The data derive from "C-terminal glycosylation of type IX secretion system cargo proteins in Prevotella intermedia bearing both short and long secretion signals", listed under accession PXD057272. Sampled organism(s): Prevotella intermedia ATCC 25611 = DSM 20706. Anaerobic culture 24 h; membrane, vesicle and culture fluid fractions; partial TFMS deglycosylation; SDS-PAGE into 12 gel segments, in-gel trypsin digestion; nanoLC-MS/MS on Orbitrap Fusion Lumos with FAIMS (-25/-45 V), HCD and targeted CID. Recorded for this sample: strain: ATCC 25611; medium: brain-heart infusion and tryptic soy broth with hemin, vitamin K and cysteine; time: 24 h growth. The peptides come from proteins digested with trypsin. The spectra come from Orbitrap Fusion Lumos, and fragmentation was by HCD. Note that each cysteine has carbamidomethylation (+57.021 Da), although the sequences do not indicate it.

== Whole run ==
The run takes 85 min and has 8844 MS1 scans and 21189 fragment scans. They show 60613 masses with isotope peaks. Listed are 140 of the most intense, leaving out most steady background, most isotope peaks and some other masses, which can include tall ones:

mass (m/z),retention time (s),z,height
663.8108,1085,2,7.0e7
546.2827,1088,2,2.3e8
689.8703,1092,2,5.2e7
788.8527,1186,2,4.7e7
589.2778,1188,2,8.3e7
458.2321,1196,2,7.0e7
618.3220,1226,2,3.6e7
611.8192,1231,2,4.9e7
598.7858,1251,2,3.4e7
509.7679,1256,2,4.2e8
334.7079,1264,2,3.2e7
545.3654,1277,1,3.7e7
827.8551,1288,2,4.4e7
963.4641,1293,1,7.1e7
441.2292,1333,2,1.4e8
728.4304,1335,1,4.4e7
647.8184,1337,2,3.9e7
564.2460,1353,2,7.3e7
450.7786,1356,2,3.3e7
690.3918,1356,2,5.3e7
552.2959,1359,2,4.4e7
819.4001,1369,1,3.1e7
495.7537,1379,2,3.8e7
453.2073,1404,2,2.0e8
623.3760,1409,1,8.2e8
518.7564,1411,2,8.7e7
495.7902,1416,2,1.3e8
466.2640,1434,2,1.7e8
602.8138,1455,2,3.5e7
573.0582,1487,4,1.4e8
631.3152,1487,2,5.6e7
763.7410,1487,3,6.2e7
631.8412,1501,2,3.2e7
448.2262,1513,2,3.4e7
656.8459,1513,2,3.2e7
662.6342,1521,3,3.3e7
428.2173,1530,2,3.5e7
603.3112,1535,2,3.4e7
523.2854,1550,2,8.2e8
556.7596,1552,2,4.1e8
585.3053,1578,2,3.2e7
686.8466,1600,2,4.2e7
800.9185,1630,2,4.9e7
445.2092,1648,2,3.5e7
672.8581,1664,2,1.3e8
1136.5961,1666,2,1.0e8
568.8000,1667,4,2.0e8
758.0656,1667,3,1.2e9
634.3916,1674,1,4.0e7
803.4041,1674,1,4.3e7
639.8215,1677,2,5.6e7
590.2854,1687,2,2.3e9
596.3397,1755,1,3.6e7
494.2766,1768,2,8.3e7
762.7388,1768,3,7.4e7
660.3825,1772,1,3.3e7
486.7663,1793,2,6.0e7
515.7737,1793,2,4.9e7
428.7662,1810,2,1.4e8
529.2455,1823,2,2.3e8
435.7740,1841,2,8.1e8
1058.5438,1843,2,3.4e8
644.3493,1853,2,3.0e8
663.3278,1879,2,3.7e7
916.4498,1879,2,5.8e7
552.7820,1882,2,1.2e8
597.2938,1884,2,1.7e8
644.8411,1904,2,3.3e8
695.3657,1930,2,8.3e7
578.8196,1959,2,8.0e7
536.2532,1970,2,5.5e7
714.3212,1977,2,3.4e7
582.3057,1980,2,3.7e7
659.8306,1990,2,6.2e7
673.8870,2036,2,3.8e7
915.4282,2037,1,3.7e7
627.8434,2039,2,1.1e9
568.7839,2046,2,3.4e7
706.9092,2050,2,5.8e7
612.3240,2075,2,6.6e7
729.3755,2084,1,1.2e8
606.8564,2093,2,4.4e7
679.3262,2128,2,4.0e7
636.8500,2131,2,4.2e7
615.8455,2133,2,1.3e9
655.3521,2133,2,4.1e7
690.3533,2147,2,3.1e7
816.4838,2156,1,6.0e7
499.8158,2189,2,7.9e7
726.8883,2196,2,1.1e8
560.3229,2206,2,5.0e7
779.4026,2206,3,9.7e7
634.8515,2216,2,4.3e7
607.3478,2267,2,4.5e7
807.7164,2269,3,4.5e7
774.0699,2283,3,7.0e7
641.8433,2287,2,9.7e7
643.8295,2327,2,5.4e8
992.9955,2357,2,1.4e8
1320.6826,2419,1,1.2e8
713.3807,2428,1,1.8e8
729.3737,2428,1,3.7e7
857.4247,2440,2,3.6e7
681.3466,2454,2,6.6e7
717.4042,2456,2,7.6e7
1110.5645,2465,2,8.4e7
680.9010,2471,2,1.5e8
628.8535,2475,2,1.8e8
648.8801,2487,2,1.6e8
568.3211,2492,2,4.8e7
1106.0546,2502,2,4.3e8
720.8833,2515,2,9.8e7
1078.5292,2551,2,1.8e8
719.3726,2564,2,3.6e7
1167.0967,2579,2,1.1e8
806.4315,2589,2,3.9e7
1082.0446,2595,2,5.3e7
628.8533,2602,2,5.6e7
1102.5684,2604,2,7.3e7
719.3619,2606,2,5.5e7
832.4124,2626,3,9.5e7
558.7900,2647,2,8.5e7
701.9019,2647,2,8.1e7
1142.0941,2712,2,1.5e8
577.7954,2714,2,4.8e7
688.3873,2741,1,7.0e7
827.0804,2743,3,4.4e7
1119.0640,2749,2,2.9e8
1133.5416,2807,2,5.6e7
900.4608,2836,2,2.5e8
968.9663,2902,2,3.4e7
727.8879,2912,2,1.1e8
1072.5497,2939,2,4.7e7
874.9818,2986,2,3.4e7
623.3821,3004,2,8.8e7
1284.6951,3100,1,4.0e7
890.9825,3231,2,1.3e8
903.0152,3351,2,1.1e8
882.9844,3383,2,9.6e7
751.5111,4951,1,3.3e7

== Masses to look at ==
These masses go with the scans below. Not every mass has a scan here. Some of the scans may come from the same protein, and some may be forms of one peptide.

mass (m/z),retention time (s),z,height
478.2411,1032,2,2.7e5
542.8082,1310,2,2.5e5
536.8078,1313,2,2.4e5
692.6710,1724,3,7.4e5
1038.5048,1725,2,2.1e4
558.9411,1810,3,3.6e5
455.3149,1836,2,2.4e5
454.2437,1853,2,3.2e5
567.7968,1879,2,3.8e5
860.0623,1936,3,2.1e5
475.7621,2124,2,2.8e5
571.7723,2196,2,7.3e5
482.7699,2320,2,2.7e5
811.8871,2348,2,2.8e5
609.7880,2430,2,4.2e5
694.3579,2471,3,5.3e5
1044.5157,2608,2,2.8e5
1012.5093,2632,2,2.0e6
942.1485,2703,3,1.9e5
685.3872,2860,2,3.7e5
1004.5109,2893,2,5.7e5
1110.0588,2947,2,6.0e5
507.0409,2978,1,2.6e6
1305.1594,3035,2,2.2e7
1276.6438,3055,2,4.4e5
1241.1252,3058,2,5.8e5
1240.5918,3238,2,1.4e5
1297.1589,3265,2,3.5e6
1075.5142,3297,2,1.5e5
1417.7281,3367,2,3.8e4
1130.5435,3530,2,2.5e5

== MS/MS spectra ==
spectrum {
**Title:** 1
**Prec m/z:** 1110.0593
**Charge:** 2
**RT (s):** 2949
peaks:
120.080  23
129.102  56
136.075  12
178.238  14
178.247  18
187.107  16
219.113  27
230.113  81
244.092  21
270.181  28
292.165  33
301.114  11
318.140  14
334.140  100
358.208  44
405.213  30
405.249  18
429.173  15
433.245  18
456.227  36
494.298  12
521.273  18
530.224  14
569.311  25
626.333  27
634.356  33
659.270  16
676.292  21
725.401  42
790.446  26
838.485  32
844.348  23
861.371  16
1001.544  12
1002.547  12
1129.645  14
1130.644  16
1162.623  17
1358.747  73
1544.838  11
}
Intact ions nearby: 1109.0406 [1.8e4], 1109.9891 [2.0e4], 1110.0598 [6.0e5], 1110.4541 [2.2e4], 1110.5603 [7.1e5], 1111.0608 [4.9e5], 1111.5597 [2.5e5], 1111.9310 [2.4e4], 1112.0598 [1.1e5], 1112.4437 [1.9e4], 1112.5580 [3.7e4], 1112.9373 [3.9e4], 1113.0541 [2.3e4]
ID: FADVNEGQPVMQIGVLYKPN, 99%
From: BACON domain-containing protein (CUB97_07325, A0A2M8MA05)
Peak assignments:
  120.08 F immonium
  136.08 Y immonium
  219.11 b2+
  230.11 y2+
  244.09 int(NE)
  270.18 int(IGV)
  292.17 int(YK)
  301.11 int(NEG)
  334.14 b3+
  358.21 y3+
  405.25 int(LYK)
  429.17 int(NEGQ)
  433.25 int(GVLY)
  456.23 int(QPVM)
  521.27 y4+
  530.22 b5-NH3+
  569.31 int(PVMQI)
  626.33 int(PVMQIG)
  634.36 y5+
  659.27 b6-NH3+
  676.29 b6+
  790.45 y7+
  844.35 b8-NH3+
  861.37 b8+
  1162.62 y10+
  1358.75 y12+

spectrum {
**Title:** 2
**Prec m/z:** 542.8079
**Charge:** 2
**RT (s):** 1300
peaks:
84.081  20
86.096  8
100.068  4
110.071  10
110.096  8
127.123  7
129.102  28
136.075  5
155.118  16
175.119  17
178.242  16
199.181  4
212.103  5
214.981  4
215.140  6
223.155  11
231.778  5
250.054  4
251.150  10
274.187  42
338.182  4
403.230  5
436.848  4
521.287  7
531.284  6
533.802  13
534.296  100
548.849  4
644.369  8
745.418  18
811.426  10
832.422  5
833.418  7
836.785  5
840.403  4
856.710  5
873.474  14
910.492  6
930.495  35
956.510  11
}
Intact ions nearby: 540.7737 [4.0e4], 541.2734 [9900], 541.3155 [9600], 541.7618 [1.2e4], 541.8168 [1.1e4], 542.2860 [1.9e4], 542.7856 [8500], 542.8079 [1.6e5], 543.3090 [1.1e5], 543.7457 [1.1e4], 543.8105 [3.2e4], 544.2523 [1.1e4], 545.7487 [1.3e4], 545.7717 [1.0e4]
ID: (+26)-KGQTLQEVR, 90%
From: Peptidase M16 (CTM58_01135, A0A2M8TSA9)
Peak assignments:
  84.08 K-NH3 immonium
  86.10 L/I immonium
  127.12 a1+
  155.12 b1+
  175.12 y1+
  215.14 int(TL)
  274.19 y2+
  403.23 y3+
  531.28 y4+
  533.80 prec-H2O++
  534.30 prec-NH3++
  644.37 y5+
  745.42 y6+
  811.43 b7+
  873.47 y7+
  910.49 b8+
  930.50 y8+

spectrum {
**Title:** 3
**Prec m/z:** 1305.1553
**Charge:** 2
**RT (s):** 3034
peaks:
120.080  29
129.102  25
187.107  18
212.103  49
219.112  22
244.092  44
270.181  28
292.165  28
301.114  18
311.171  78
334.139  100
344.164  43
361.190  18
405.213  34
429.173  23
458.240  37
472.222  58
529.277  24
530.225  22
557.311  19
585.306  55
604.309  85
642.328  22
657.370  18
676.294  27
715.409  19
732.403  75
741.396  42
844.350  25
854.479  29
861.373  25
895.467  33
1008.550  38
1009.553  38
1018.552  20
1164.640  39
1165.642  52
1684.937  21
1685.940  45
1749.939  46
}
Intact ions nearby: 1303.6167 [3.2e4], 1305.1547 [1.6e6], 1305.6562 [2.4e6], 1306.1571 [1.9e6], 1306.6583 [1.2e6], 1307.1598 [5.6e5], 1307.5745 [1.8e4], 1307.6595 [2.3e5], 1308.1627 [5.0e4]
Against scan 1, this peptide measures about 390.19 Da heavier. Shared peaks include scan 1's b2+, b3+, b6+ and b8+.
ID: FADVNEGQPVM(ox)QIGVLYKPNVFAG, 85%; something unlisted, 15%
From: BACON domain-containing protein (CUB97_07325, A0A2M8MA05)
Peak assignments:
  120.08 F immonium
  219.11 b2+
  270.18 int(IGV)
  301.11 int(NEG)
  311.17 int(PNV)
  334.14 b3+
  344.16 int(PVM(ox))
  361.19 int(NVF)
  429.17 int(NEGQ)
  458.24 int(PNVF)
  472.22 int(QPVM(ox))
  529.28 int(PNVFA)
  530.23 b5-NH3+
  585.31 int(PVM(ox)QI)
  604.31 y6+
  642.33 int(PVM(ox)QIG)
  676.29 b6+
  732.40 y7+
  844.35 b8-NH3+
  861.37 b8+
  895.47 y8+
  1008.55 y9+
  1009.55 y9+ isotope
  1164.64 y11+
  1165.64 y11+ isotope
  1684.94 y16-CH4SO+

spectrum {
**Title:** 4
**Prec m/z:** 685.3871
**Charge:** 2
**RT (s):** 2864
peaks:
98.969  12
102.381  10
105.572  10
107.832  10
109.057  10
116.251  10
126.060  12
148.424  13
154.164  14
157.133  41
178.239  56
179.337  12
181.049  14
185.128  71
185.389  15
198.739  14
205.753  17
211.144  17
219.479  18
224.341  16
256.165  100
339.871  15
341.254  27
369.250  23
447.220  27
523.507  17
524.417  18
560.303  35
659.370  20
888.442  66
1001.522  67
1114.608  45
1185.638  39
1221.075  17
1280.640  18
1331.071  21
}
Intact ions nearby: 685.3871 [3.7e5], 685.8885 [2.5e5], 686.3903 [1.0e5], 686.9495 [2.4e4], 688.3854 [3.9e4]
ID: ALALINDVIDNAK, 99%
From: Peptidase M16 (CTM58_01135, A0A2M8TSA9)
Peak assignments:
  157.13 a2+
  185.13 b2+
  256.17 b3+
  341.25 a4+
  369.25 b4+
  447.22 y4+
  560.30 y5+
  659.37 y6+
  888.44 y8+
  1001.52 y9+
  1114.61 y10+
  1185.64 y11+

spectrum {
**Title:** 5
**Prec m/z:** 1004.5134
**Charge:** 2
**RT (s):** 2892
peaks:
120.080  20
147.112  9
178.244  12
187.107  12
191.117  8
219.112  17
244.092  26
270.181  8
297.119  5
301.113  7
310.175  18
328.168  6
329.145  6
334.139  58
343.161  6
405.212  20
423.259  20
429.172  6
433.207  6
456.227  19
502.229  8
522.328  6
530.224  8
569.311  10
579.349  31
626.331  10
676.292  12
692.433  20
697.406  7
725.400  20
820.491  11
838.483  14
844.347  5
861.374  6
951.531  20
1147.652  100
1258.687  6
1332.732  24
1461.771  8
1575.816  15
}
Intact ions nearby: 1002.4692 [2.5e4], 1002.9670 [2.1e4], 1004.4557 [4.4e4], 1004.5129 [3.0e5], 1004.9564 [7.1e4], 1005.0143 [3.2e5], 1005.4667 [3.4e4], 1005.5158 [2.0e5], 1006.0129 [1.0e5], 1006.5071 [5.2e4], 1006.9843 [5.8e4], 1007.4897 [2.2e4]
Against scan 1, this peptide measures about 211.09 Da lighter. Recurring here: scan 1's b2+, b3+, b6+ and b8+. Shifted by that mass: scan 1's y3+ to 147.11 (y1+ here), y4+ to 310.18 (y2+ here), y5+ to 423.26 (y3+ here), y7+ to 579.35 (y5+ here), y10+ to 951.53 (y8+ here).
ID: FADVNEGQPVMQIGVLYK, 99%
From: BACON domain-containing protein (CUB97_07325, A0A2M8MA05)
Peak assignments:
  120.08 F immonium
  147.11 y1+
  191.12 a2+
  219.11 b2+
  244.09 int(NE)
  270.18 int(IGV)
  301.11 int(NEG)
  310.18 y2+
  328.17 int(PVM)
  329.15 int(DVN)
  334.14 b3+
  343.16 int(VNE)
  405.21 a4+
  423.26 y3+
  429.17 int(NEGQ)
  433.21 b4+
  456.23 int(QPVM)
  522.33 y4+
  530.22 b5-NH3+
  569.31 int(PVMQI)
  579.35 y5+
  626.33 int(PVMQIG)
  676.29 b6+
  692.43 y6+
  820.49 y7+
  844.35 b8-NH3+
  861.37 b8+
  951.53 y8+
  1147.65 y10+
  1258.69 y11-NH3+
  1332.73 y12+
  1461.77 y13+
  1575.82 y14+

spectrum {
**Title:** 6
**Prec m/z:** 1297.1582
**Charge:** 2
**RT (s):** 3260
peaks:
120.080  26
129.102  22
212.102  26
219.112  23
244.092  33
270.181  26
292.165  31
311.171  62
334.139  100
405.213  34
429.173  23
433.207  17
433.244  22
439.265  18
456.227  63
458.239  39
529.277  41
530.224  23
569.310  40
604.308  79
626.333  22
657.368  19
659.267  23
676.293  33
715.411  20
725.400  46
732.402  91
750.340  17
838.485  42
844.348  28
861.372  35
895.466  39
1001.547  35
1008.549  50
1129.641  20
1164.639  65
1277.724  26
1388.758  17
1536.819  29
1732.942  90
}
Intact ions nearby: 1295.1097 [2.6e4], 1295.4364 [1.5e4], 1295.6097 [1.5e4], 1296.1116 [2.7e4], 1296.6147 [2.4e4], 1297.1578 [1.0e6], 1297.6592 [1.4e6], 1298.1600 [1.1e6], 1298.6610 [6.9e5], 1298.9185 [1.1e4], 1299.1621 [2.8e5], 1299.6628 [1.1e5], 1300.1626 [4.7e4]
Relative to scan 3, the neutral mass is about 15.99 Da lighter. Shared peaks include scan 3's b3+, b6+, b8+, y6+, y7+, y8+, y9+ and y11+.
ID: FADVNEGQPVMQIGVLYKPNVFAG, 99%
From: BACON domain-containing protein (CUB97_07325, A0A2M8MA05)
Peak assignments:
  120.08 F immonium
  212.10 int(PN)
  219.11 b2+
  244.09 int(NE)
  270.18 int(IGV)
  292.17 int(YK)
  311.17 int(PNV)
  334.14 b3+
  405.21 a4+
  429.17 int(NEGQ)
  433.21 b4+
  433.24 int(GVLY)
  439.27 int(KPNV)
  456.23 int(QPVM)
  458.24 int(PNVF)
  529.28 int(PNVFA)
  530.22 b5-NH3+
  569.31 int(PVMQI)
  604.31 y6+
  626.33 int(PVMQIG)
  659.27 b6-NH3+
  676.29 b6+
  732.40 y7+
  844.35 b8-NH3+
  861.37 b8+
  895.47 y8+
  1008.55 y9+
  1164.64 y11+
  1277.72 y12+
  1388.76 y13-NH3+
  1536.82 y14+
  1732.94 y16+

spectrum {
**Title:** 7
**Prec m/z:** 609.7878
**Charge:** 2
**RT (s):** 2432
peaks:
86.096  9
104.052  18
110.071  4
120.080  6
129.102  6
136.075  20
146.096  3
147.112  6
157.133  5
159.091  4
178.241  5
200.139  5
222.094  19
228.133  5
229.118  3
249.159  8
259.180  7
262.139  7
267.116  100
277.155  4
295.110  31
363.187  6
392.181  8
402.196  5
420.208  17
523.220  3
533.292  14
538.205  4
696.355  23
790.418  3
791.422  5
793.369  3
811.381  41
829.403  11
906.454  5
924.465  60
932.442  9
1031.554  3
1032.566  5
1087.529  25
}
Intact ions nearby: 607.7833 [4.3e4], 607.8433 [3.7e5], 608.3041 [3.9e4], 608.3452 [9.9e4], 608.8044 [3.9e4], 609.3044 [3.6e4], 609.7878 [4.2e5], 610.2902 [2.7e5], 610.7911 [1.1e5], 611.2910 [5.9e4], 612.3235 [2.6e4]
ID: MYIDYLGTDK, 99%
From: Peptidase M16 (CTM58_01135, A0A2M8TSA9)
Peak assignments:
  86.10 L/I immonium
  104.05 M immonium
  129.10 y1-H2O+
  136.08 Y immonium
  147.11 y1+
  229.12 int(ID)
  249.16 int(YI-CO)
  262.14 y2+
  267.12 a2+
  277.16 int(YI)
  295.11 b2+
  363.19 y3+
  392.18 int(YID)
  402.20 y4-H2O+
  420.21 y4+
  523.22 b4+
  533.29 y5+
  696.36 y6+
  793.37 y7-H2O+
  811.38 y7+
  906.45 y8-H2O+
  924.47 y8+
  1087.53 y9+

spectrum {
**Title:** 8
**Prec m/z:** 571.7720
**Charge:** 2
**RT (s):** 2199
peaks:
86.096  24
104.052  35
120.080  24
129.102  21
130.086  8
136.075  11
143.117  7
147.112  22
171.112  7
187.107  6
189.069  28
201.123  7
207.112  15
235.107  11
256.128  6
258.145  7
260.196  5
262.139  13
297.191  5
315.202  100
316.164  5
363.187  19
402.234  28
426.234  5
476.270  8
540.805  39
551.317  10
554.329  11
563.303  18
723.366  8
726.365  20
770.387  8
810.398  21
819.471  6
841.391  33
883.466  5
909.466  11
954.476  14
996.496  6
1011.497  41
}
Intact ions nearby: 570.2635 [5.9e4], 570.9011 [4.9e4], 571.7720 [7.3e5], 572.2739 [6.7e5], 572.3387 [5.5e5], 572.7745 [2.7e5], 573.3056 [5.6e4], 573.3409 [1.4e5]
ID: MGLDYSLSEK, 99%
From: Peptidase M16 (CTM58_01135, A0A2M8TSA9)
Peak assignments:
  86.10 L/I immonium
  104.05 M immonium
  129.10 y1-H2O+
  130.09 y1-NH3+
  136.08 Y immonium
  143.12 int(GL-CO)
  147.11 y1+
  171.11 int(GL)
  189.07 b2+
  201.12 int(SL)
  258.15 y2-H2O+
  363.19 y3+
  476.27 y4+
  563.30 y5+
  726.37 y6+
  841.39 y7+
  954.48 y8+
  1011.50 y9+

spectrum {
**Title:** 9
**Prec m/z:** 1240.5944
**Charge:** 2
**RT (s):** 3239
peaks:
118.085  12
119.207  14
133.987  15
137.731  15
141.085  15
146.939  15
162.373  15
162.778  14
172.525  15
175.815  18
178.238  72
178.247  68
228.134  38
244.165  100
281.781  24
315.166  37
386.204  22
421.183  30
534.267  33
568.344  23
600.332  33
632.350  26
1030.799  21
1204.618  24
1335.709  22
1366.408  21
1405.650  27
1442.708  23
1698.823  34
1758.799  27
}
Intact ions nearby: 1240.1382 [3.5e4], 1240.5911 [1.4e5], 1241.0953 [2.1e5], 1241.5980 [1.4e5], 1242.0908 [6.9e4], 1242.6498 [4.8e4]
ID: VQSAGAGFSGLTDYSM(ox)FIAM(ox)GIPK, 60%; something unlisted, 40%
From: a variant or close relative of Peptidase M16 (CTM58_01135, A0A2M8TSA9), if the peptide is right
Peak assignments:
  228.13 b2+
  244.17 y2+
  315.17 b3+
  386.20 b4+
  568.34 y6-CH4SO+

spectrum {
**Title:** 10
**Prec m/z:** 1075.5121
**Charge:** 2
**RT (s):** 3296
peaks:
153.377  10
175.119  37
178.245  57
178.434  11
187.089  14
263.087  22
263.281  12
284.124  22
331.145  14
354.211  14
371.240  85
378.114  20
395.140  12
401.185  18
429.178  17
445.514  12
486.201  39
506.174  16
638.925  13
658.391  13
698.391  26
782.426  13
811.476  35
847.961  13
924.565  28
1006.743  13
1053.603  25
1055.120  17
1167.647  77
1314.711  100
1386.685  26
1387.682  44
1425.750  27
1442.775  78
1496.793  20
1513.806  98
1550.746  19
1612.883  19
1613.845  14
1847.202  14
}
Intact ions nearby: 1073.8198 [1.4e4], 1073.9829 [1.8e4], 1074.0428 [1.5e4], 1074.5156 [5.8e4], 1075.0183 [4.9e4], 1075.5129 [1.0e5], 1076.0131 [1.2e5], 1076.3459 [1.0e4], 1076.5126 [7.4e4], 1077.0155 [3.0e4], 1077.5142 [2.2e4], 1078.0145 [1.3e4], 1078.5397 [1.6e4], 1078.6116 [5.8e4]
ID: MMDCVAQFNELLNNVPVR, 99%
From: Peptidase M16 (CTM58_01135, A0A2M8TSA9)
Peak assignments:
  175.12 y1+
  263.09 b2+
  331.15 int(CVA)
  354.21 y3-NH3+
  371.24 y3+
  378.11 b3+
  506.17 int(MDCV)
  698.39 y6+
  811.48 y7+
  924.57 y8+
  1053.60 y9+
  1167.65 y10+
  1314.71 y11+
  1425.75 y12-NH3+
  1442.78 y12+
  1496.79 y13-NH3+
  1513.81 y13+
  1612.88 y14+

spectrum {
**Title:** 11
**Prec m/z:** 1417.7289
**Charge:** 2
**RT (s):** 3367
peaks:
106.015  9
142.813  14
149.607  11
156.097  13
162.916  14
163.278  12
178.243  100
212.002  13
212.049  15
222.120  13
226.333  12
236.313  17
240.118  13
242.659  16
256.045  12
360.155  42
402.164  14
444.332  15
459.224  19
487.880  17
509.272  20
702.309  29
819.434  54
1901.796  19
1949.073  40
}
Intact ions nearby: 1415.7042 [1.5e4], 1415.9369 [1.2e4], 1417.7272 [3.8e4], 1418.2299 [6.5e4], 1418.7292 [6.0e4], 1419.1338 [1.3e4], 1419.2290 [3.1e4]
ID: (+26)-FADVNEGQPVMQIGVLYKPNVFAGSK, 40%; something unlisted, 60%
From: BACON domain-containing protein (CUB97_07325, A0A2M8MA05), if the peptide is right
Peak assignments:
  360.16 b3+
  459.22 b4+
  509.27 y5+
  702.31 b6+
  819.43 y8+

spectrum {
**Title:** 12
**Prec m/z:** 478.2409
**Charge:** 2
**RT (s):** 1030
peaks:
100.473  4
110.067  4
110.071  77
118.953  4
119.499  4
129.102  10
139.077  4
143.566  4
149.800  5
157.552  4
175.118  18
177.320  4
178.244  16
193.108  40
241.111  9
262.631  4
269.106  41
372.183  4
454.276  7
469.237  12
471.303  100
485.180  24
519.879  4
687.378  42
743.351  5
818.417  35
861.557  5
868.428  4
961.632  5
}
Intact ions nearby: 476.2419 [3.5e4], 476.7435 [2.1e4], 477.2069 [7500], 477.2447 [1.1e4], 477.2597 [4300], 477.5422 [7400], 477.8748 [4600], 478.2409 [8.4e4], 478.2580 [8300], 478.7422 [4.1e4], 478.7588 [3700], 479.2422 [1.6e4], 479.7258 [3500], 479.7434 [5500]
ID: HMTDPAKR, 99%
From: Peptidase M16 (CTM58_01135, A0A2M8TSA9)
Peak assignments:
  110.07 H immonium
  175.12 y1+
  241.11 a2+
  269.11 b2+
  454.28 y4-NH3+
  469.24 prec-H2O++
  471.30 y4+
  485.18 b4+
  687.38 y6+
  818.42 y7+

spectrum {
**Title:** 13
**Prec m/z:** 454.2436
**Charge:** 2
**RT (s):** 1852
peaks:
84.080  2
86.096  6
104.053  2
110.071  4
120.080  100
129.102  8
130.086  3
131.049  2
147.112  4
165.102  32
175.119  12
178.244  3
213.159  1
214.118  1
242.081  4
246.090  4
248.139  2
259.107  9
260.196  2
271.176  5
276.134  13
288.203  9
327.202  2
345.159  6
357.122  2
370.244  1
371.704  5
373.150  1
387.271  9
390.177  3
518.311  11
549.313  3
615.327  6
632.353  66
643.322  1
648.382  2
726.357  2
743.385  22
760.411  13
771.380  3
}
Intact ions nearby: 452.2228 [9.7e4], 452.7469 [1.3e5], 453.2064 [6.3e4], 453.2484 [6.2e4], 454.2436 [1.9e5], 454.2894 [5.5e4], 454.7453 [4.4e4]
ID: FQNMVIR, 99%
From: Peptidase M16 (CTM58_01135, A0A2M8TSA9)
Peak assignments:
  86.10 L/I immonium
  104.05 M immonium
  120.08 F immonium
  175.12 y1+
  213.16 int(VI)
  246.09 int(NM)
  248.14 a2+
  259.11 b2-NH3+
  271.18 y2-NH3+
  276.13 b2+
  288.20 y2+
  345.16 int(NMV)
  370.24 y3-NH3+
  373.15 b3-NH3+
  387.27 y3+
  390.18 b3+
  518.31 y4+
  615.33 y5-NH3+
  632.35 y5+
  743.39 y6-NH3+
  760.41 y6+

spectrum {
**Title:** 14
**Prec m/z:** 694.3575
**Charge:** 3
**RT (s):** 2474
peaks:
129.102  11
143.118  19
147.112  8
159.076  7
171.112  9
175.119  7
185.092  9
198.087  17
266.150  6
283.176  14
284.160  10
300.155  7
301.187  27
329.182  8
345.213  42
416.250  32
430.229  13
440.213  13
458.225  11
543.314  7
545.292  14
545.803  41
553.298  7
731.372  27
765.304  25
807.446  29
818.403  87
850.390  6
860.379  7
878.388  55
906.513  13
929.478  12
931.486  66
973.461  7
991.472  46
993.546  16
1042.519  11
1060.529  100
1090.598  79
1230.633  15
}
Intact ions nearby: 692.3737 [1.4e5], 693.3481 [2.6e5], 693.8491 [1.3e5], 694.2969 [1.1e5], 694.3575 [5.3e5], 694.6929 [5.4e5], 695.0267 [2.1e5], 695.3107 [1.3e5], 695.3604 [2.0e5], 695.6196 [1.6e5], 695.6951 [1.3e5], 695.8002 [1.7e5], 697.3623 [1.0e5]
ID: KGDFSDDLLPSVINNYKR, 90%
From: Peptidase M16 (CTM58_01135, A0A2M8TSA9)
Peak assignments:
  175.12 y1+
  266.15 int(PSV-H2O)
  284.16 int(PSV)
  545.80 y9++
  765.30 b7+
  807.45 y6+
  850.39 a8+
  860.38 b8-H2O+
  878.39 b8+
  906.51 y7+
  973.46 b9-H2O+
  991.47 b9+
  993.55 y8+
  1090.60 y9+
Probable co-eluting peptide: GTGIELSWEAPTK (2+), giving y1+ 147.11, b2+ 159.08, b4+ 329.18, y3+ 345.21, y4+ 416.25, b5+ 458.23, y5+ 545.29, y6+ 731.37, y7+ 818.40, y8+ 931.49, y9+ 1060.53, y11+ 1230.63

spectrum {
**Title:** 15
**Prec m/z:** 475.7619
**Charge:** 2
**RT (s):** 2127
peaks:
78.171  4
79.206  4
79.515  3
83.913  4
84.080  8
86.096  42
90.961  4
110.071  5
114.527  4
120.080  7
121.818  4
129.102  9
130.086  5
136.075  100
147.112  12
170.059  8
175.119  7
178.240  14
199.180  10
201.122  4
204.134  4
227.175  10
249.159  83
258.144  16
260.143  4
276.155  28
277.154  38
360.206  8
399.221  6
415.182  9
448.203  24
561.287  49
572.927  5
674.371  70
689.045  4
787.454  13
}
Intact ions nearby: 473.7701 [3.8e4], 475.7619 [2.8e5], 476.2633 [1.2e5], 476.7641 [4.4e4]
ID: YLILGDEK, 99%
From: Peptidase M16 (CTM58_01135, A0A2M8TSA9)
Peak assignments:
  84.08 K-NH3 immonium
  86.10 L/I immonium
  129.10 y1-H2O+
  130.09 y1-NH3+
  136.08 Y immonium
  147.11 y1+
  199.18 int(LI-CO)
  227.18 int(LI)
  249.16 a2+
  258.14 y2-H2O+
  276.16 y2+
  277.15 b2+
  399.22 int(ILGD)
  415.18 int(LGDE)
  448.20 y4+
  561.29 y5+
  674.37 y6+
  787.45 y7+

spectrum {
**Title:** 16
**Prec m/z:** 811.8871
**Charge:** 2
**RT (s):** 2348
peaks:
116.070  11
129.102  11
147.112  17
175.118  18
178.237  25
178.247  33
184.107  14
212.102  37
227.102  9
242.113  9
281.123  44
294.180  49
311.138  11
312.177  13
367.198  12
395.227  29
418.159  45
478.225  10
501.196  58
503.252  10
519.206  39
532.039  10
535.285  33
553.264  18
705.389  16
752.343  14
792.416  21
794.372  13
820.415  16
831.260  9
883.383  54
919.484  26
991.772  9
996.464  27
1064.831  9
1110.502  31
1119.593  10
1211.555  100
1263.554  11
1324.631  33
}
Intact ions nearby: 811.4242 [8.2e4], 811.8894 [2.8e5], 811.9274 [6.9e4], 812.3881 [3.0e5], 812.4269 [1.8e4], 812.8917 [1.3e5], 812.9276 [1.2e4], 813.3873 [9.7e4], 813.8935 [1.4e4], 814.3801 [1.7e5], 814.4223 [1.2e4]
ID: NPSITNIMNYYHR, 99%
From: Peptidase M16 (CTM58_01135, A0A2M8TSA9)
Peak assignments:
  175.12 y1+
  184.11 a2+
  212.10 b2+
  281.12 b3-H2O+
  312.18 y2+
  752.34 y5+
  883.38 y6+
  996.46 y7+
  1110.50 y8+
  1211.56 y9+
  1324.63 y10+

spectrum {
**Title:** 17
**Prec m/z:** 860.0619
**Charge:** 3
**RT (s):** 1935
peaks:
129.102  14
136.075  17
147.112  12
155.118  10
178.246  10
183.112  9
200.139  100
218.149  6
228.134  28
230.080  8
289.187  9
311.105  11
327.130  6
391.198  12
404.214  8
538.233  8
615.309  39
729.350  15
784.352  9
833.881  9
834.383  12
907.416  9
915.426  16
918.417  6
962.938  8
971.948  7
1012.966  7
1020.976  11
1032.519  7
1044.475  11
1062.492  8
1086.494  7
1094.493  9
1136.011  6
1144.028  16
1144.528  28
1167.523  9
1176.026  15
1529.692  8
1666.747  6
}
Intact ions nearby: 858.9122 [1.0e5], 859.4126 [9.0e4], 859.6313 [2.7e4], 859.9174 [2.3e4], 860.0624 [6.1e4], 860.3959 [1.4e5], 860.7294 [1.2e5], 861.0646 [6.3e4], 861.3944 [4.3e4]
ID: NIYM(ox)VQFHNENKEWNPNDAAK, 99%
From: Peptidase M16 (CTM58_01135, A0A2M8TSA9)
Peak assignments:
  129.10 y1-H2O+
  136.08 Y immonium
  147.11 y1+
  200.14 a2+
  218.15 y2+
  228.13 b2+
  289.19 y3+
  311.11 int(YM(ox))
  327.13 int(PND)
  391.20 b3+
  404.21 y4+
  538.23 b4+
  615.31 y6+
  729.35 y7+
  784.35 y19+++
  833.88 y14++
  834.38 y14++ isotope
  907.42 y15++
  915.43 y8+
  962.94 y16-NH3++
  1020.98 y17++
  1044.48 y9+
  1062.49 y18-CH4SO++
  1094.49 y18++
  1144.03 y19-CH4SO++
  1144.53 y19-CH4SO++ isotope
  1167.52 y19-NH3++
  1176.03 y19++
  1529.69 y13+
  1666.75 y14+

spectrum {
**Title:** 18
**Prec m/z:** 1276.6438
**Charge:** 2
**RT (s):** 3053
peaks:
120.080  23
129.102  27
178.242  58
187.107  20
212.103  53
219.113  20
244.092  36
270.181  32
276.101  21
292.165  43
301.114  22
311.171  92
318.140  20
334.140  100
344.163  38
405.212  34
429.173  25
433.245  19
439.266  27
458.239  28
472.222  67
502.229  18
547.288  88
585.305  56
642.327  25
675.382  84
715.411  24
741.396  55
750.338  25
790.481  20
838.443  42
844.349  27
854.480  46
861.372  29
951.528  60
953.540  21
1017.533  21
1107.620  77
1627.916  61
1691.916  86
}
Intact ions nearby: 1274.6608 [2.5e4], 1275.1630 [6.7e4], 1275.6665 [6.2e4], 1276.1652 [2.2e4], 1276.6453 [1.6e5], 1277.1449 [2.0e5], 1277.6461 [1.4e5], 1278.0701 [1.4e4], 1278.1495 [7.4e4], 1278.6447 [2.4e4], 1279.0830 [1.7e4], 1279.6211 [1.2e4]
Compared with scan 3, this peptide measures about 57.02 Da lighter. Recurring here: that scan's b2+, b3+ and b8+. Shifted by that mass: that scan's y6+ to 547.29 (y5+ here), y7+ to 675.38 (y6+ here), y8+ to 838.44 (y7+ here), y9+ to 951.53 (y8+ here), y11+ to 1107.62 (y10+ here).
ID: FADVNEGQPVM(ox)QIGVLYKPNVFA, 90%
From: BACON domain-containing protein (CUB97_07325, A0A2M8MA05)
Peak assignments:
  120.08 F immonium
  219.11 b2+
  270.18 int(IGV)
  301.11 int(NEG)
  311.17 int(PNV)
  334.14 b3+
  344.16 int(PVM(ox))
  429.17 int(NEGQ)
  433.25 int(GVLY)
  439.27 int(KPNV)
  458.24 int(PNVF)
  472.22 int(QPVM(ox))
  547.29 y5+
  585.31 int(PVM(ox)QI)
  642.33 int(PVM(ox)QIG)
  675.38 y6+
  838.44 y7+
  844.35 b8-NH3+
  861.37 b8+
  951.53 y8+
  1107.62 y10+
  1627.92 y15-CH4SO+
  1691.92 y15+

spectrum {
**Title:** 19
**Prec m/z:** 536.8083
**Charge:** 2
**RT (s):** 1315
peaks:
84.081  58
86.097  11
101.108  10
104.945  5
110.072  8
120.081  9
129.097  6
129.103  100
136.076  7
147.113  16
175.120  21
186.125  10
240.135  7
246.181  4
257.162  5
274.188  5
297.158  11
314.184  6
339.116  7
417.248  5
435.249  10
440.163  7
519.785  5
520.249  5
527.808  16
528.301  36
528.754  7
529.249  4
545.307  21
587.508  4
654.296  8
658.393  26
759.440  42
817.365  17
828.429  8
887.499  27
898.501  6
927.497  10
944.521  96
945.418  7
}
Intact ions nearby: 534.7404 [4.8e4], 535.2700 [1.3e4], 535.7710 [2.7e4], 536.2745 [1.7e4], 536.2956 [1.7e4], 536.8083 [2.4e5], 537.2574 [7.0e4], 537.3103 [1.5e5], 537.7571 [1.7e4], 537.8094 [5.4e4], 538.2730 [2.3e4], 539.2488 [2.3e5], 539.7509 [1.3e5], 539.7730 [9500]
Compared with scan 2, the neutral mass is about 12.00 Da lighter. Recurring here: that scan's y1+ and y2+. Moved by the same mass: that scan's b8+ to 898.50.
ID: KGQTLQE(me)VR, 90%
From: Peptidase M16 (CTM58_01135, A0A2M8TSA9)
Peak assignments:
  84.08 K-NH3 immonium
  86.10 L/I immonium
  101.11 a1+
  175.12 y1+
  186.13 b2+
  257.16 y2-NH3+
  274.19 y2+
  297.16 b3-NH3+
  314.18 b3+
  417.25 y3+
  435.25 y7-H2O++
  527.81 prec-H2O++
  528.30 prec-NH3++
  545.31 y4+
  658.39 y5+
  759.44 y6+
  887.50 y7+
  898.50 b8+
  927.50 y8-NH3+
  944.52 y8+

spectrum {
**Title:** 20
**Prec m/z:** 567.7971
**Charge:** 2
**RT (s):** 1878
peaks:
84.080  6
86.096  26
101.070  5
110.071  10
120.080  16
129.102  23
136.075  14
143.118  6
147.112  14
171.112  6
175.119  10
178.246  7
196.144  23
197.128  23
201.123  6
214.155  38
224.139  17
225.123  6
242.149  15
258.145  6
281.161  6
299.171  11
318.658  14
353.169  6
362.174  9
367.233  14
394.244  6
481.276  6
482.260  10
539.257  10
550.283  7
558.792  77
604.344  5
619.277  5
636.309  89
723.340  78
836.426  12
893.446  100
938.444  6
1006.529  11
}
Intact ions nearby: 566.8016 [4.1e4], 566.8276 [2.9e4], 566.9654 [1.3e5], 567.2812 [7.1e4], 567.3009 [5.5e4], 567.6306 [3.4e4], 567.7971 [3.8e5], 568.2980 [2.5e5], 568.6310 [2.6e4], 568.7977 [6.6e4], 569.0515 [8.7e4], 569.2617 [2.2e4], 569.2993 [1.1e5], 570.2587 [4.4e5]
ID: QLGLSPSNYR, 99%
From: D-alanyl-D-alanine carboxypeptidase (PIOMA14_I_0881, A0A0S3UIQ1)
Peak assignments:
  86.10 L/I immonium
  101.07 a1+
  136.08 Y immonium
  143.12 int(LG-CO)
  171.11 int(LG)
  175.12 y1+
  201.12 int(LS)
  214.16 a2+
  224.14 b2-H2O+
  225.12 b2-NH3+
  242.15 b2+
  258.15 int(GLS)
  281.16 b3-H2O+
  299.17 b3+
  318.66 y5++
  353.17 y6-H2O++
  362.17 y6++
  394.24 b4-H2O+
  481.28 b5-H2O+
  482.26 b5-NH3+
  539.26 y4+
  558.79 prec-H2O++
  619.28 y5-NH3+
  636.31 y5+
  723.34 y6+
  836.43 y7+
  893.45 y8+
  1006.53 y9+

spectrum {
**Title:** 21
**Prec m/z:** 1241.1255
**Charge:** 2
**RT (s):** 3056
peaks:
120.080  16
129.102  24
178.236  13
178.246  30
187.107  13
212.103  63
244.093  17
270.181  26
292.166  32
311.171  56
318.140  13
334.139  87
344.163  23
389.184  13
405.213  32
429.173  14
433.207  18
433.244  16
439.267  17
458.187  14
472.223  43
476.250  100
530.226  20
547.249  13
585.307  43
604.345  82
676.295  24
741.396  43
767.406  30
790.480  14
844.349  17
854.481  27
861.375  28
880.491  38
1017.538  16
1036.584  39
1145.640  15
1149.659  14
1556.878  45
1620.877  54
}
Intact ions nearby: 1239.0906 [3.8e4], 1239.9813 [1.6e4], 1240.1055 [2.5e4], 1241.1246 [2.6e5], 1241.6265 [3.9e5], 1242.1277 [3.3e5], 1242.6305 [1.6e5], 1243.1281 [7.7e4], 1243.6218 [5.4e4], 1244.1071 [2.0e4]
Compared with scan 18, the neutral mass is about 71.04 Da lighter. Shared peaks include that scan's b3+ and b8+. Moved by the same mass: scan 18's y5+ to 476.25 (y4+ here), y6+ to 604.35 (y5+ here), y7+ to 767.41 (y6+ here), y8+ to 880.49 (y7+ here), y10+ to 1036.58 (y9+ here).
ID: FADVNEGQPVM(ox)QIGVLYKPNVF, 95%
From: BACON domain-containing protein (CUB97_07325, A0A2M8MA05)
Peak assignments:
  120.08 F immonium
  212.10 int(PN)
  244.09 int(NE)
  270.18 int(IGV)
  292.17 int(YK)
  311.17 int(PNV)
  334.14 b3+
  344.16 int(PVM(ox))
  389.18 int(M(ox)QI)
  405.21 a4+
  429.17 int(NEGQ)
  433.21 b4+
  433.24 int(GVLY)
  439.27 int(KPNV)
  458.19 int(DVNE)
  472.22 int(QPVM(ox))
  476.25 y4+
  530.23 b5-NH3+
  547.25 b5+
  585.31 int(PVM(ox)QI)
  604.35 y5+
  676.30 b6+
  767.41 y6+
  844.35 b8-NH3+
  861.38 b8+
  880.49 y7+
  1036.58 y9+
  1149.66 y10+
  1556.88 y14-CH4SO+
  1620.88 y14+

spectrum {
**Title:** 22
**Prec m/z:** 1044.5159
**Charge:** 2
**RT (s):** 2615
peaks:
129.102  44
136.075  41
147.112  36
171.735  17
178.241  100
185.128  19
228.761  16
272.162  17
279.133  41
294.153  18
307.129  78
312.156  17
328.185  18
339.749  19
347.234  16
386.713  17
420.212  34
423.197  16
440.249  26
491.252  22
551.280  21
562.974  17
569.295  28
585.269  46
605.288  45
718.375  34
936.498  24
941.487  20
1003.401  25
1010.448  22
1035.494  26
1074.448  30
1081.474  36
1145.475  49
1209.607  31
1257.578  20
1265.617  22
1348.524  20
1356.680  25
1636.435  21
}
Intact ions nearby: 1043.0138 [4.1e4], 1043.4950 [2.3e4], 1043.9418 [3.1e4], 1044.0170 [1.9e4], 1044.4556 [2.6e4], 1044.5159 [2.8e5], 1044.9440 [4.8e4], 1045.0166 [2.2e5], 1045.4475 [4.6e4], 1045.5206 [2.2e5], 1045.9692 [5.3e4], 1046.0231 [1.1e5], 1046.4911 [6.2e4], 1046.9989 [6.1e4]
ID: (+26)-LGDKEYFNTYIITQNDK, 75%; something unlisted, 25%
From: Peptidase M16 (CTM58_01135, A0A2M8TSA9), if the peptide is right
Peak assignments:
  129.10 y1-H2O+
  136.08 Y immonium
  147.11 y1+
  312.16 b3+
  440.25 b4+
  551.28 b5-H2O+
  569.30 b5+
  605.29 y5+
  718.38 y6+
  1209.61 y10+
  1257.58 b10+
  1356.68 y11+

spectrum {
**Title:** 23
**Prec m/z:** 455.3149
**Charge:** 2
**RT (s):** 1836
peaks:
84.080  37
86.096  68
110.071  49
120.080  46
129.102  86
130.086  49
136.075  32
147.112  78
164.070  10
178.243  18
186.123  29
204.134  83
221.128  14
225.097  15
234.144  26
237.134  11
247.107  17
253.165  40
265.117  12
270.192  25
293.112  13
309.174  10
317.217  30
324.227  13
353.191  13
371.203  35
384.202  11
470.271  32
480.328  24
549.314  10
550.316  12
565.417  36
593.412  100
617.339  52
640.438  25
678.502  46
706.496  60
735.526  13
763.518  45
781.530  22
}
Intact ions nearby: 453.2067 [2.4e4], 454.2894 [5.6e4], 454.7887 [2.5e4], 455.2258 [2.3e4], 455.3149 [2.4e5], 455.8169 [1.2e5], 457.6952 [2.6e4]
ID: LRPLLLGK, 99%
From: D-alanyl-D-alanine carboxypeptidase (PIOMA14_I_0881, A0A0S3UIQ1)
Peak assignments:
  84.08 K-NH3 immonium
  86.10 L/I immonium
  129.10 y1-H2O+
  130.09 y1-NH3+
  147.11 y1+
  186.12 y2-H2O+
  204.13 y2+
  253.17 b2-NH3+
  270.19 b2+
  317.22 y3+
  324.23 int(PLL)
  480.33 b4+
  565.42 a5+
  593.41 b5+
  640.44 y6+
  678.50 a6+
  706.50 b6+
  735.53 a7+
  763.52 b7+

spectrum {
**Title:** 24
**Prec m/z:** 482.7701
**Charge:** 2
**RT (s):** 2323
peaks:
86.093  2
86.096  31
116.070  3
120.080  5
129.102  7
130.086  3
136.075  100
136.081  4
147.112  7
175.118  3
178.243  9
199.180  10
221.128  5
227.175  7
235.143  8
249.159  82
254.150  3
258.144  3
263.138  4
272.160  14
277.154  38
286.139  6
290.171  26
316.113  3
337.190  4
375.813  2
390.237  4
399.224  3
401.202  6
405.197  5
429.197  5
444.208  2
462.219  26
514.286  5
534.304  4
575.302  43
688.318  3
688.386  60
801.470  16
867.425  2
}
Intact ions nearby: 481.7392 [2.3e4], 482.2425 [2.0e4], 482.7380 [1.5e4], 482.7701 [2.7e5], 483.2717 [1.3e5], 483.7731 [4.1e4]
Against scan 15, the neutral mass is about 14.02 Da heavier. Shared peaks include scan 15's b2+ and y1+. Moved by the same mass: that scan's y2+ to 290.17, y4+ to 462.22, y5+ to 575.30, y6+ to 688.39, y7+ to 801.47.
ID: YLILGDE(me)K, 90%
From: Peptidase M16 (CTM58_01135, A0A2M8TSA9)
Peak assignments:
  86.10 L/I immonium
  129.10 y1-H2O+
  130.09 y1-NH3+
  136.08 Y immonium
  147.11 y1+
  199.18 int(LI-CO)
  227.18 int(LI)
  249.16 a2+
  272.16 y2-H2O+
  277.15 b2+
  286.14 int(LGD)
  290.17 y2+
  316.11 int(GDE(me))
  390.24 b3+
  399.22 int(ILGD)
  405.20 y3+
  429.20 int(LGDE(me))
  444.21 y4-H2O+
  462.22 y4+
  575.30 y5+
  688.39 y6+
  801.47 y7+

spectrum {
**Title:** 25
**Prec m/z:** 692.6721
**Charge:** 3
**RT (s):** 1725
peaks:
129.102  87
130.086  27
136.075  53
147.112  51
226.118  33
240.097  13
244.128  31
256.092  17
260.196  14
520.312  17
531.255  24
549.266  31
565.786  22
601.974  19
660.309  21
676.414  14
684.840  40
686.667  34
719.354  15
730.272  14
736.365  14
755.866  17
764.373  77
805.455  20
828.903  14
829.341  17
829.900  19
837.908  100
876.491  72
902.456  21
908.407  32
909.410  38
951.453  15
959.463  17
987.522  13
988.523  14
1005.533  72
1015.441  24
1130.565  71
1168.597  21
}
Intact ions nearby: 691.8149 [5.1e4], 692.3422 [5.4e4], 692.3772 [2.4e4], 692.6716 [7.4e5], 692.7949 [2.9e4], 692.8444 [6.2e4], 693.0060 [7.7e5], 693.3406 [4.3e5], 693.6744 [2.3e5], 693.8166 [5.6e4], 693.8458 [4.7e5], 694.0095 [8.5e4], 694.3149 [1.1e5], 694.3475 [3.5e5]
ID: GTDKFGTSNYEAERPYLK, 99%
From: Peptidase M16 (CTM58_01135, A0A2M8TSA9)
Peak assignments:
  129.10 y1-H2O+
  130.09 y1-NH3+
  136.08 Y immonium
  147.11 y1+
  244.13 int(DK)
  256.09 b3-H2O+
  260.20 y2+
  520.31 y4+
  531.26 b5-H2O+
  549.27 b5+
  676.41 y5+
  686.67 prec-H2O+++
  755.87 y13-NH3++
  764.37 y13++
  805.46 y6+
  828.90 y14-H2O++
  837.91 y14++
  876.49 y7+
  908.41 b9+
  959.46 y16++
  987.52 y8-H2O+
  988.52 y8-H2O+ isotope
  1005.53 y8+
  1168.60 y9+

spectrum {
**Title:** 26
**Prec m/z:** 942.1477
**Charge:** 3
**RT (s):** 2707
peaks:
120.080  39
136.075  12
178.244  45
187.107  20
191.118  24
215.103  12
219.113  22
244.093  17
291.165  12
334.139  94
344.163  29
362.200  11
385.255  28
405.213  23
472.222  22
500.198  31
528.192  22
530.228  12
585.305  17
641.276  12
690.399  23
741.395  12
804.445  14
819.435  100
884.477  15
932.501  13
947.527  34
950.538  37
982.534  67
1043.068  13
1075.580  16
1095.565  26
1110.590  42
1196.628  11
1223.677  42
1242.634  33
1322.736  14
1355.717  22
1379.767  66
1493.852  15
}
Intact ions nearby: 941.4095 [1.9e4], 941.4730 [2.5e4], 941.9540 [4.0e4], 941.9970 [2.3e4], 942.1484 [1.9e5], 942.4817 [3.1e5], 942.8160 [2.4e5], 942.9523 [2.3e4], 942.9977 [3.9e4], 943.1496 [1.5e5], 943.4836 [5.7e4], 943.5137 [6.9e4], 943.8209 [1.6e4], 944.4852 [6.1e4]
Compared with scan 3, this peptide measures about 215.13 Da heavier. Shared peaks include that scan's b2+ and b3+. Shifted by that mass: that scan's y6+ to 819.44 (y8+ here), y7+ to 947.53 (y9+ here), y8+ to 1110.59 (y10+ here), y9+ to 1223.68 (y11+ here), y11+ to 1379.77 (y13+ here).
ID: FADVNEGQPVM(ox)QIGVLYKPNVFAGSK, 99%
From: BACON domain-containing protein (CUB97_07325, A0A2M8MA05)
Peak assignments:
  120.08 F immonium
  136.08 Y immonium
  187.11 int(DV-CO)
  191.12 a2+
  215.10 int(DV)
  219.11 b2+
  244.09 int(NE)
  291.17 y3+
  334.14 b3+
  344.16 int(PVM(ox))
  362.20 y4+
  472.22 int(QPVM(ox))
  530.23 b5-NH3+
  585.31 int(PVM(ox)QI)
  819.44 y8+
  884.48 y16++
  947.53 y9+
  950.54 y18-CH4SO++
  982.53 y18++
  1110.59 y10+
  1196.63 y22++
  1223.68 y11+
  1322.74 y12+
  1379.77 y13+

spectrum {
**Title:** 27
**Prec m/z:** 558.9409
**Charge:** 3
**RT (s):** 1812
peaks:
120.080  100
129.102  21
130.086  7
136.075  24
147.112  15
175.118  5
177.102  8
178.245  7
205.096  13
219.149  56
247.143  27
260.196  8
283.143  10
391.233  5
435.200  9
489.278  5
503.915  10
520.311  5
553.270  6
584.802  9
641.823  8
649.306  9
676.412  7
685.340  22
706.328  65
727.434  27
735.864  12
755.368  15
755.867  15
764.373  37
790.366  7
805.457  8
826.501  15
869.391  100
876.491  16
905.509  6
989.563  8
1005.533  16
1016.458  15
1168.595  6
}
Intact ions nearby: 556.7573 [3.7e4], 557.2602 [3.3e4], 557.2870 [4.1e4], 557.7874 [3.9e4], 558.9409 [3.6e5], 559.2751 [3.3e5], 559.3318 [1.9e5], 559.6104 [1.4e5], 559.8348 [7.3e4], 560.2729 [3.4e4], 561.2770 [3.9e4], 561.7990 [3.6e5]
Relative to scan 25, this peptide measures about 401.19 Da lighter. The peaks in common include scan 25's y2+, y4+, y5+, y6+, y7+, y8+, y9+ and y13++.
ID: FGTSNYEAERPYLK, 99%
From: Peptidase M16 (CTM58_01135, A0A2M8TSA9)
Peak assignments:
  120.08 F immonium
  129.10 y1-H2O+
  130.09 y1-NH3+
  136.08 Y immonium
  147.11 y1+
  177.10 a2+
  205.10 b2+
  260.20 y2+
  520.31 y4+
  553.27 prec-NH3+++
  584.80 y9++
  641.82 y10++
  676.41 y5+
  685.34 y11++
  735.86 y12++
  755.37 y13-H2O++
  755.87 y13-NH3++
  764.37 y13++
  805.46 y6+
  876.49 y7+
  1005.53 y8+
  1168.60 y9+
Probable co-eluting peptide: VFYGCNSLR (2+), giving y1+ 175.12, b2+ 247.14, y4+ 489.28, y5+ 649.31, y6+ 706.33, y7+ 869.39, y8+ 1016.46

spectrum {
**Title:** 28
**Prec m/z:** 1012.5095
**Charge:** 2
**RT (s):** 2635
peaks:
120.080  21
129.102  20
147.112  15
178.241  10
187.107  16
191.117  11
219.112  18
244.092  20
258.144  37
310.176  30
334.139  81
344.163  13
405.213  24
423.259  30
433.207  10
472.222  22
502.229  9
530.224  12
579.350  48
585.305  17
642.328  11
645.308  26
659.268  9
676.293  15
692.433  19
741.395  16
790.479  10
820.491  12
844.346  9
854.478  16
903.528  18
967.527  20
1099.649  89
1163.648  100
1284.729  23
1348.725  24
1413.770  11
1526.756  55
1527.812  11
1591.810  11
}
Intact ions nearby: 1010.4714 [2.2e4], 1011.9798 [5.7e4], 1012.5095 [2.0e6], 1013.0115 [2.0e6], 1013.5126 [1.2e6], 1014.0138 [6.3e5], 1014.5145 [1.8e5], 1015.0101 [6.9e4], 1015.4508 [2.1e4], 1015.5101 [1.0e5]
Against scan 5, this peptide measures about 15.99 Da heavier. The peaks in common include that scan's b4+, b6+, y1+, y2+, y3+, y5+, y6+ and y7+. Shifted by that mass: that scan's y8+ to 967.53, y10+ to 1163.65, y12+ to 1348.73, y14+ to 1591.81.
ID: FADVNEGQPVM(ox)QIGVLYK, 99%
From: BACON domain-containing protein (CUB97_07325, A0A2M8MA05)
Peak assignments:
  120.08 F immonium
  129.10 y1-H2O+
  147.11 y1+
  191.12 a2+
  219.11 b2+
  244.09 int(NE)
  310.18 y2+
  334.14 b3+
  344.16 int(PVM(ox))
  405.21 a4+
  423.26 y3+
  433.21 b4+
  472.22 int(QPVM(ox))
  530.22 b5-NH3+
  579.35 y5+
  585.31 int(PVM(ox)QI)
  642.33 int(PVM(ox)QIG)
  659.27 b6-NH3+
  676.29 b6+
  692.43 y6+
  820.49 y7+
  844.35 b8-NH3+
  903.53 y8-CH4SO+
  967.53 y8+
  1099.65 y10-CH4SO+
  1163.65 y10+
  1284.73 y12-CH4SO+
  1348.73 y12+
  1413.77 y13-CH4SO+
  1527.81 y14-CH4SO+
  1591.81 y14+

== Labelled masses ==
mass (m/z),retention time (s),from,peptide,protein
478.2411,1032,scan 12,HMTDPAKR,Peptidase M16 (A0A2M8TSA9)
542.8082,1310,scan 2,(+26)-KGQTLQEVR,Peptidase M16 (A0A2M8TSA9)
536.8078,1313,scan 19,KGQTLQE(me)VR,Peptidase M16 (A0A2M8TSA9)
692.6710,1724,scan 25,GTDKFGTSNYEAERPYLK,Peptidase M16 (A0A2M8TSA9)
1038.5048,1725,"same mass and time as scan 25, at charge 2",GTDKFGTSNYEAERPYLK,Peptidase M16 (A0A2M8TSA9)
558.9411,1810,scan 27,FGTSNYEAERPYLK,Peptidase M16 (A0A2M8TSA9)
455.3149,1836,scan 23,LRPLLLGK,D-alanyl-D-alanine carboxypeptidase (A0A0S3UIQ1)
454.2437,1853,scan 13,FQNMVIR,Peptidase M16 (A0A2M8TSA9)
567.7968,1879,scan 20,QLGLSPSNYR,D-alanyl-D-alanine carboxypeptidase (A0A0S3UIQ1)
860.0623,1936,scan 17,NIYM(ox)VQFHNENKEWNPNDAAK,Peptidase M16 (A0A2M8TSA9)
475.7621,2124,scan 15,YLILGDEK,Peptidase M16 (A0A2M8TSA9)
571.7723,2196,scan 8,MGLDYSLSEK,Peptidase M16 (A0A2M8TSA9)
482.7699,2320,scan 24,YLILGDE(me)K,Peptidase M16 (A0A2M8TSA9)
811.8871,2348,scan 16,NPSITNIMNYYHR,Peptidase M16 (A0A2M8TSA9)
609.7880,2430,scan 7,MYIDYLGTDK,Peptidase M16 (A0A2M8TSA9)
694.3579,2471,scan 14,KGDFSDDLLPSVINNYKR,Peptidase M16 (A0A2M8TSA9)
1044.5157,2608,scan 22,(+26)-LGDKEYFNTYIITQNDK (uncertain),"Peptidase M16 (A0A2M8TSA9), if the peptide is right"
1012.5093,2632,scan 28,FADVNEGQPVM(ox)QIGVLYK,BACON domain-containing protein (A0A2M8MA05)
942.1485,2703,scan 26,FADVNEGQPVM(ox)QIGVLYKPNVFAGSK,BACON domain-containing protein (A0A2M8MA05)
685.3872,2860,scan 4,ALALINDVIDNAK,Peptidase M16 (A0A2M8TSA9)
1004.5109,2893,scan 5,FADVNEGQPVMQIGVLYK,BACON domain-containing protein (A0A2M8MA05)
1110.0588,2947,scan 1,FADVNEGQPVMQIGVLYKPN,BACON domain-containing protein (A0A2M8MA05)
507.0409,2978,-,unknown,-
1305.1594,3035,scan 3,FADVNEGQPVM(ox)QIGVLYKPNVFAG,BACON domain-containing protein (A0A2M8MA05)
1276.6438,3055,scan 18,FADVNEGQPVM(ox)QIGVLYKPNVFA,BACON domain-containing protein (A0A2M8MA05)
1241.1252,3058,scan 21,FADVNEGQPVM(ox)QIGVLYKPNVF,BACON domain-containing protein (A0A2M8MA05)
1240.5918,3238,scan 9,VQSAGAGFSGLTDYSM(ox)FIAM(ox)GIPK (uncertain),"a variant or close relative of Peptidase M16 (A0A2M8TSA9), if the peptide is right"
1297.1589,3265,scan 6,FADVNEGQPVMQIGVLYKPNVFAG,BACON domain-containing protein (A0A2M8MA05)
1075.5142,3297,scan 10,MMDCVAQFNELLNNVPVR,Peptidase M16 (A0A2M8TSA9)
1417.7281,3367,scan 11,(+26)-FADVNEGQPVMQIGVLYKPNVFAGSK (only a guess),"BACON domain-containing protein (A0A2M8MA05), if the peptide is right"
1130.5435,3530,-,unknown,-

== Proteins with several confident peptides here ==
- Scans 1, 3, 5, 6, 18, 21, 26 and 28: 6 peptides of BACON domain-containing protein (CUB97_07325, A0A2M8MA05). These scans cover residues 471-496 of its 514 residues. Scan 11 may belong here too.
- Scans 2, 4, 7, 8, 10, 12, 13, 14, 15, 16, 17, 19, 24, 25 and 27: 13 peptides of Peptidase M16 (CTM58_01135, A0A2M8TSA9). These scans cover residues 93-110, 121-128, 194-200, 252-264, 394-402, 414-431, 587-596, 636-648, 775-795, 852-869, 904-913 and 941-948 of its 972 residues. Scans 9 and 22 may belong here too.
- Scans 20 and 23: 2 peptides of D-alanyl-D-alanine carboxypeptidase (PIOMA14_I_0881, A0A0S3UIQ1). These scans cover residues 219-226 and 315-324 of its 438 residues.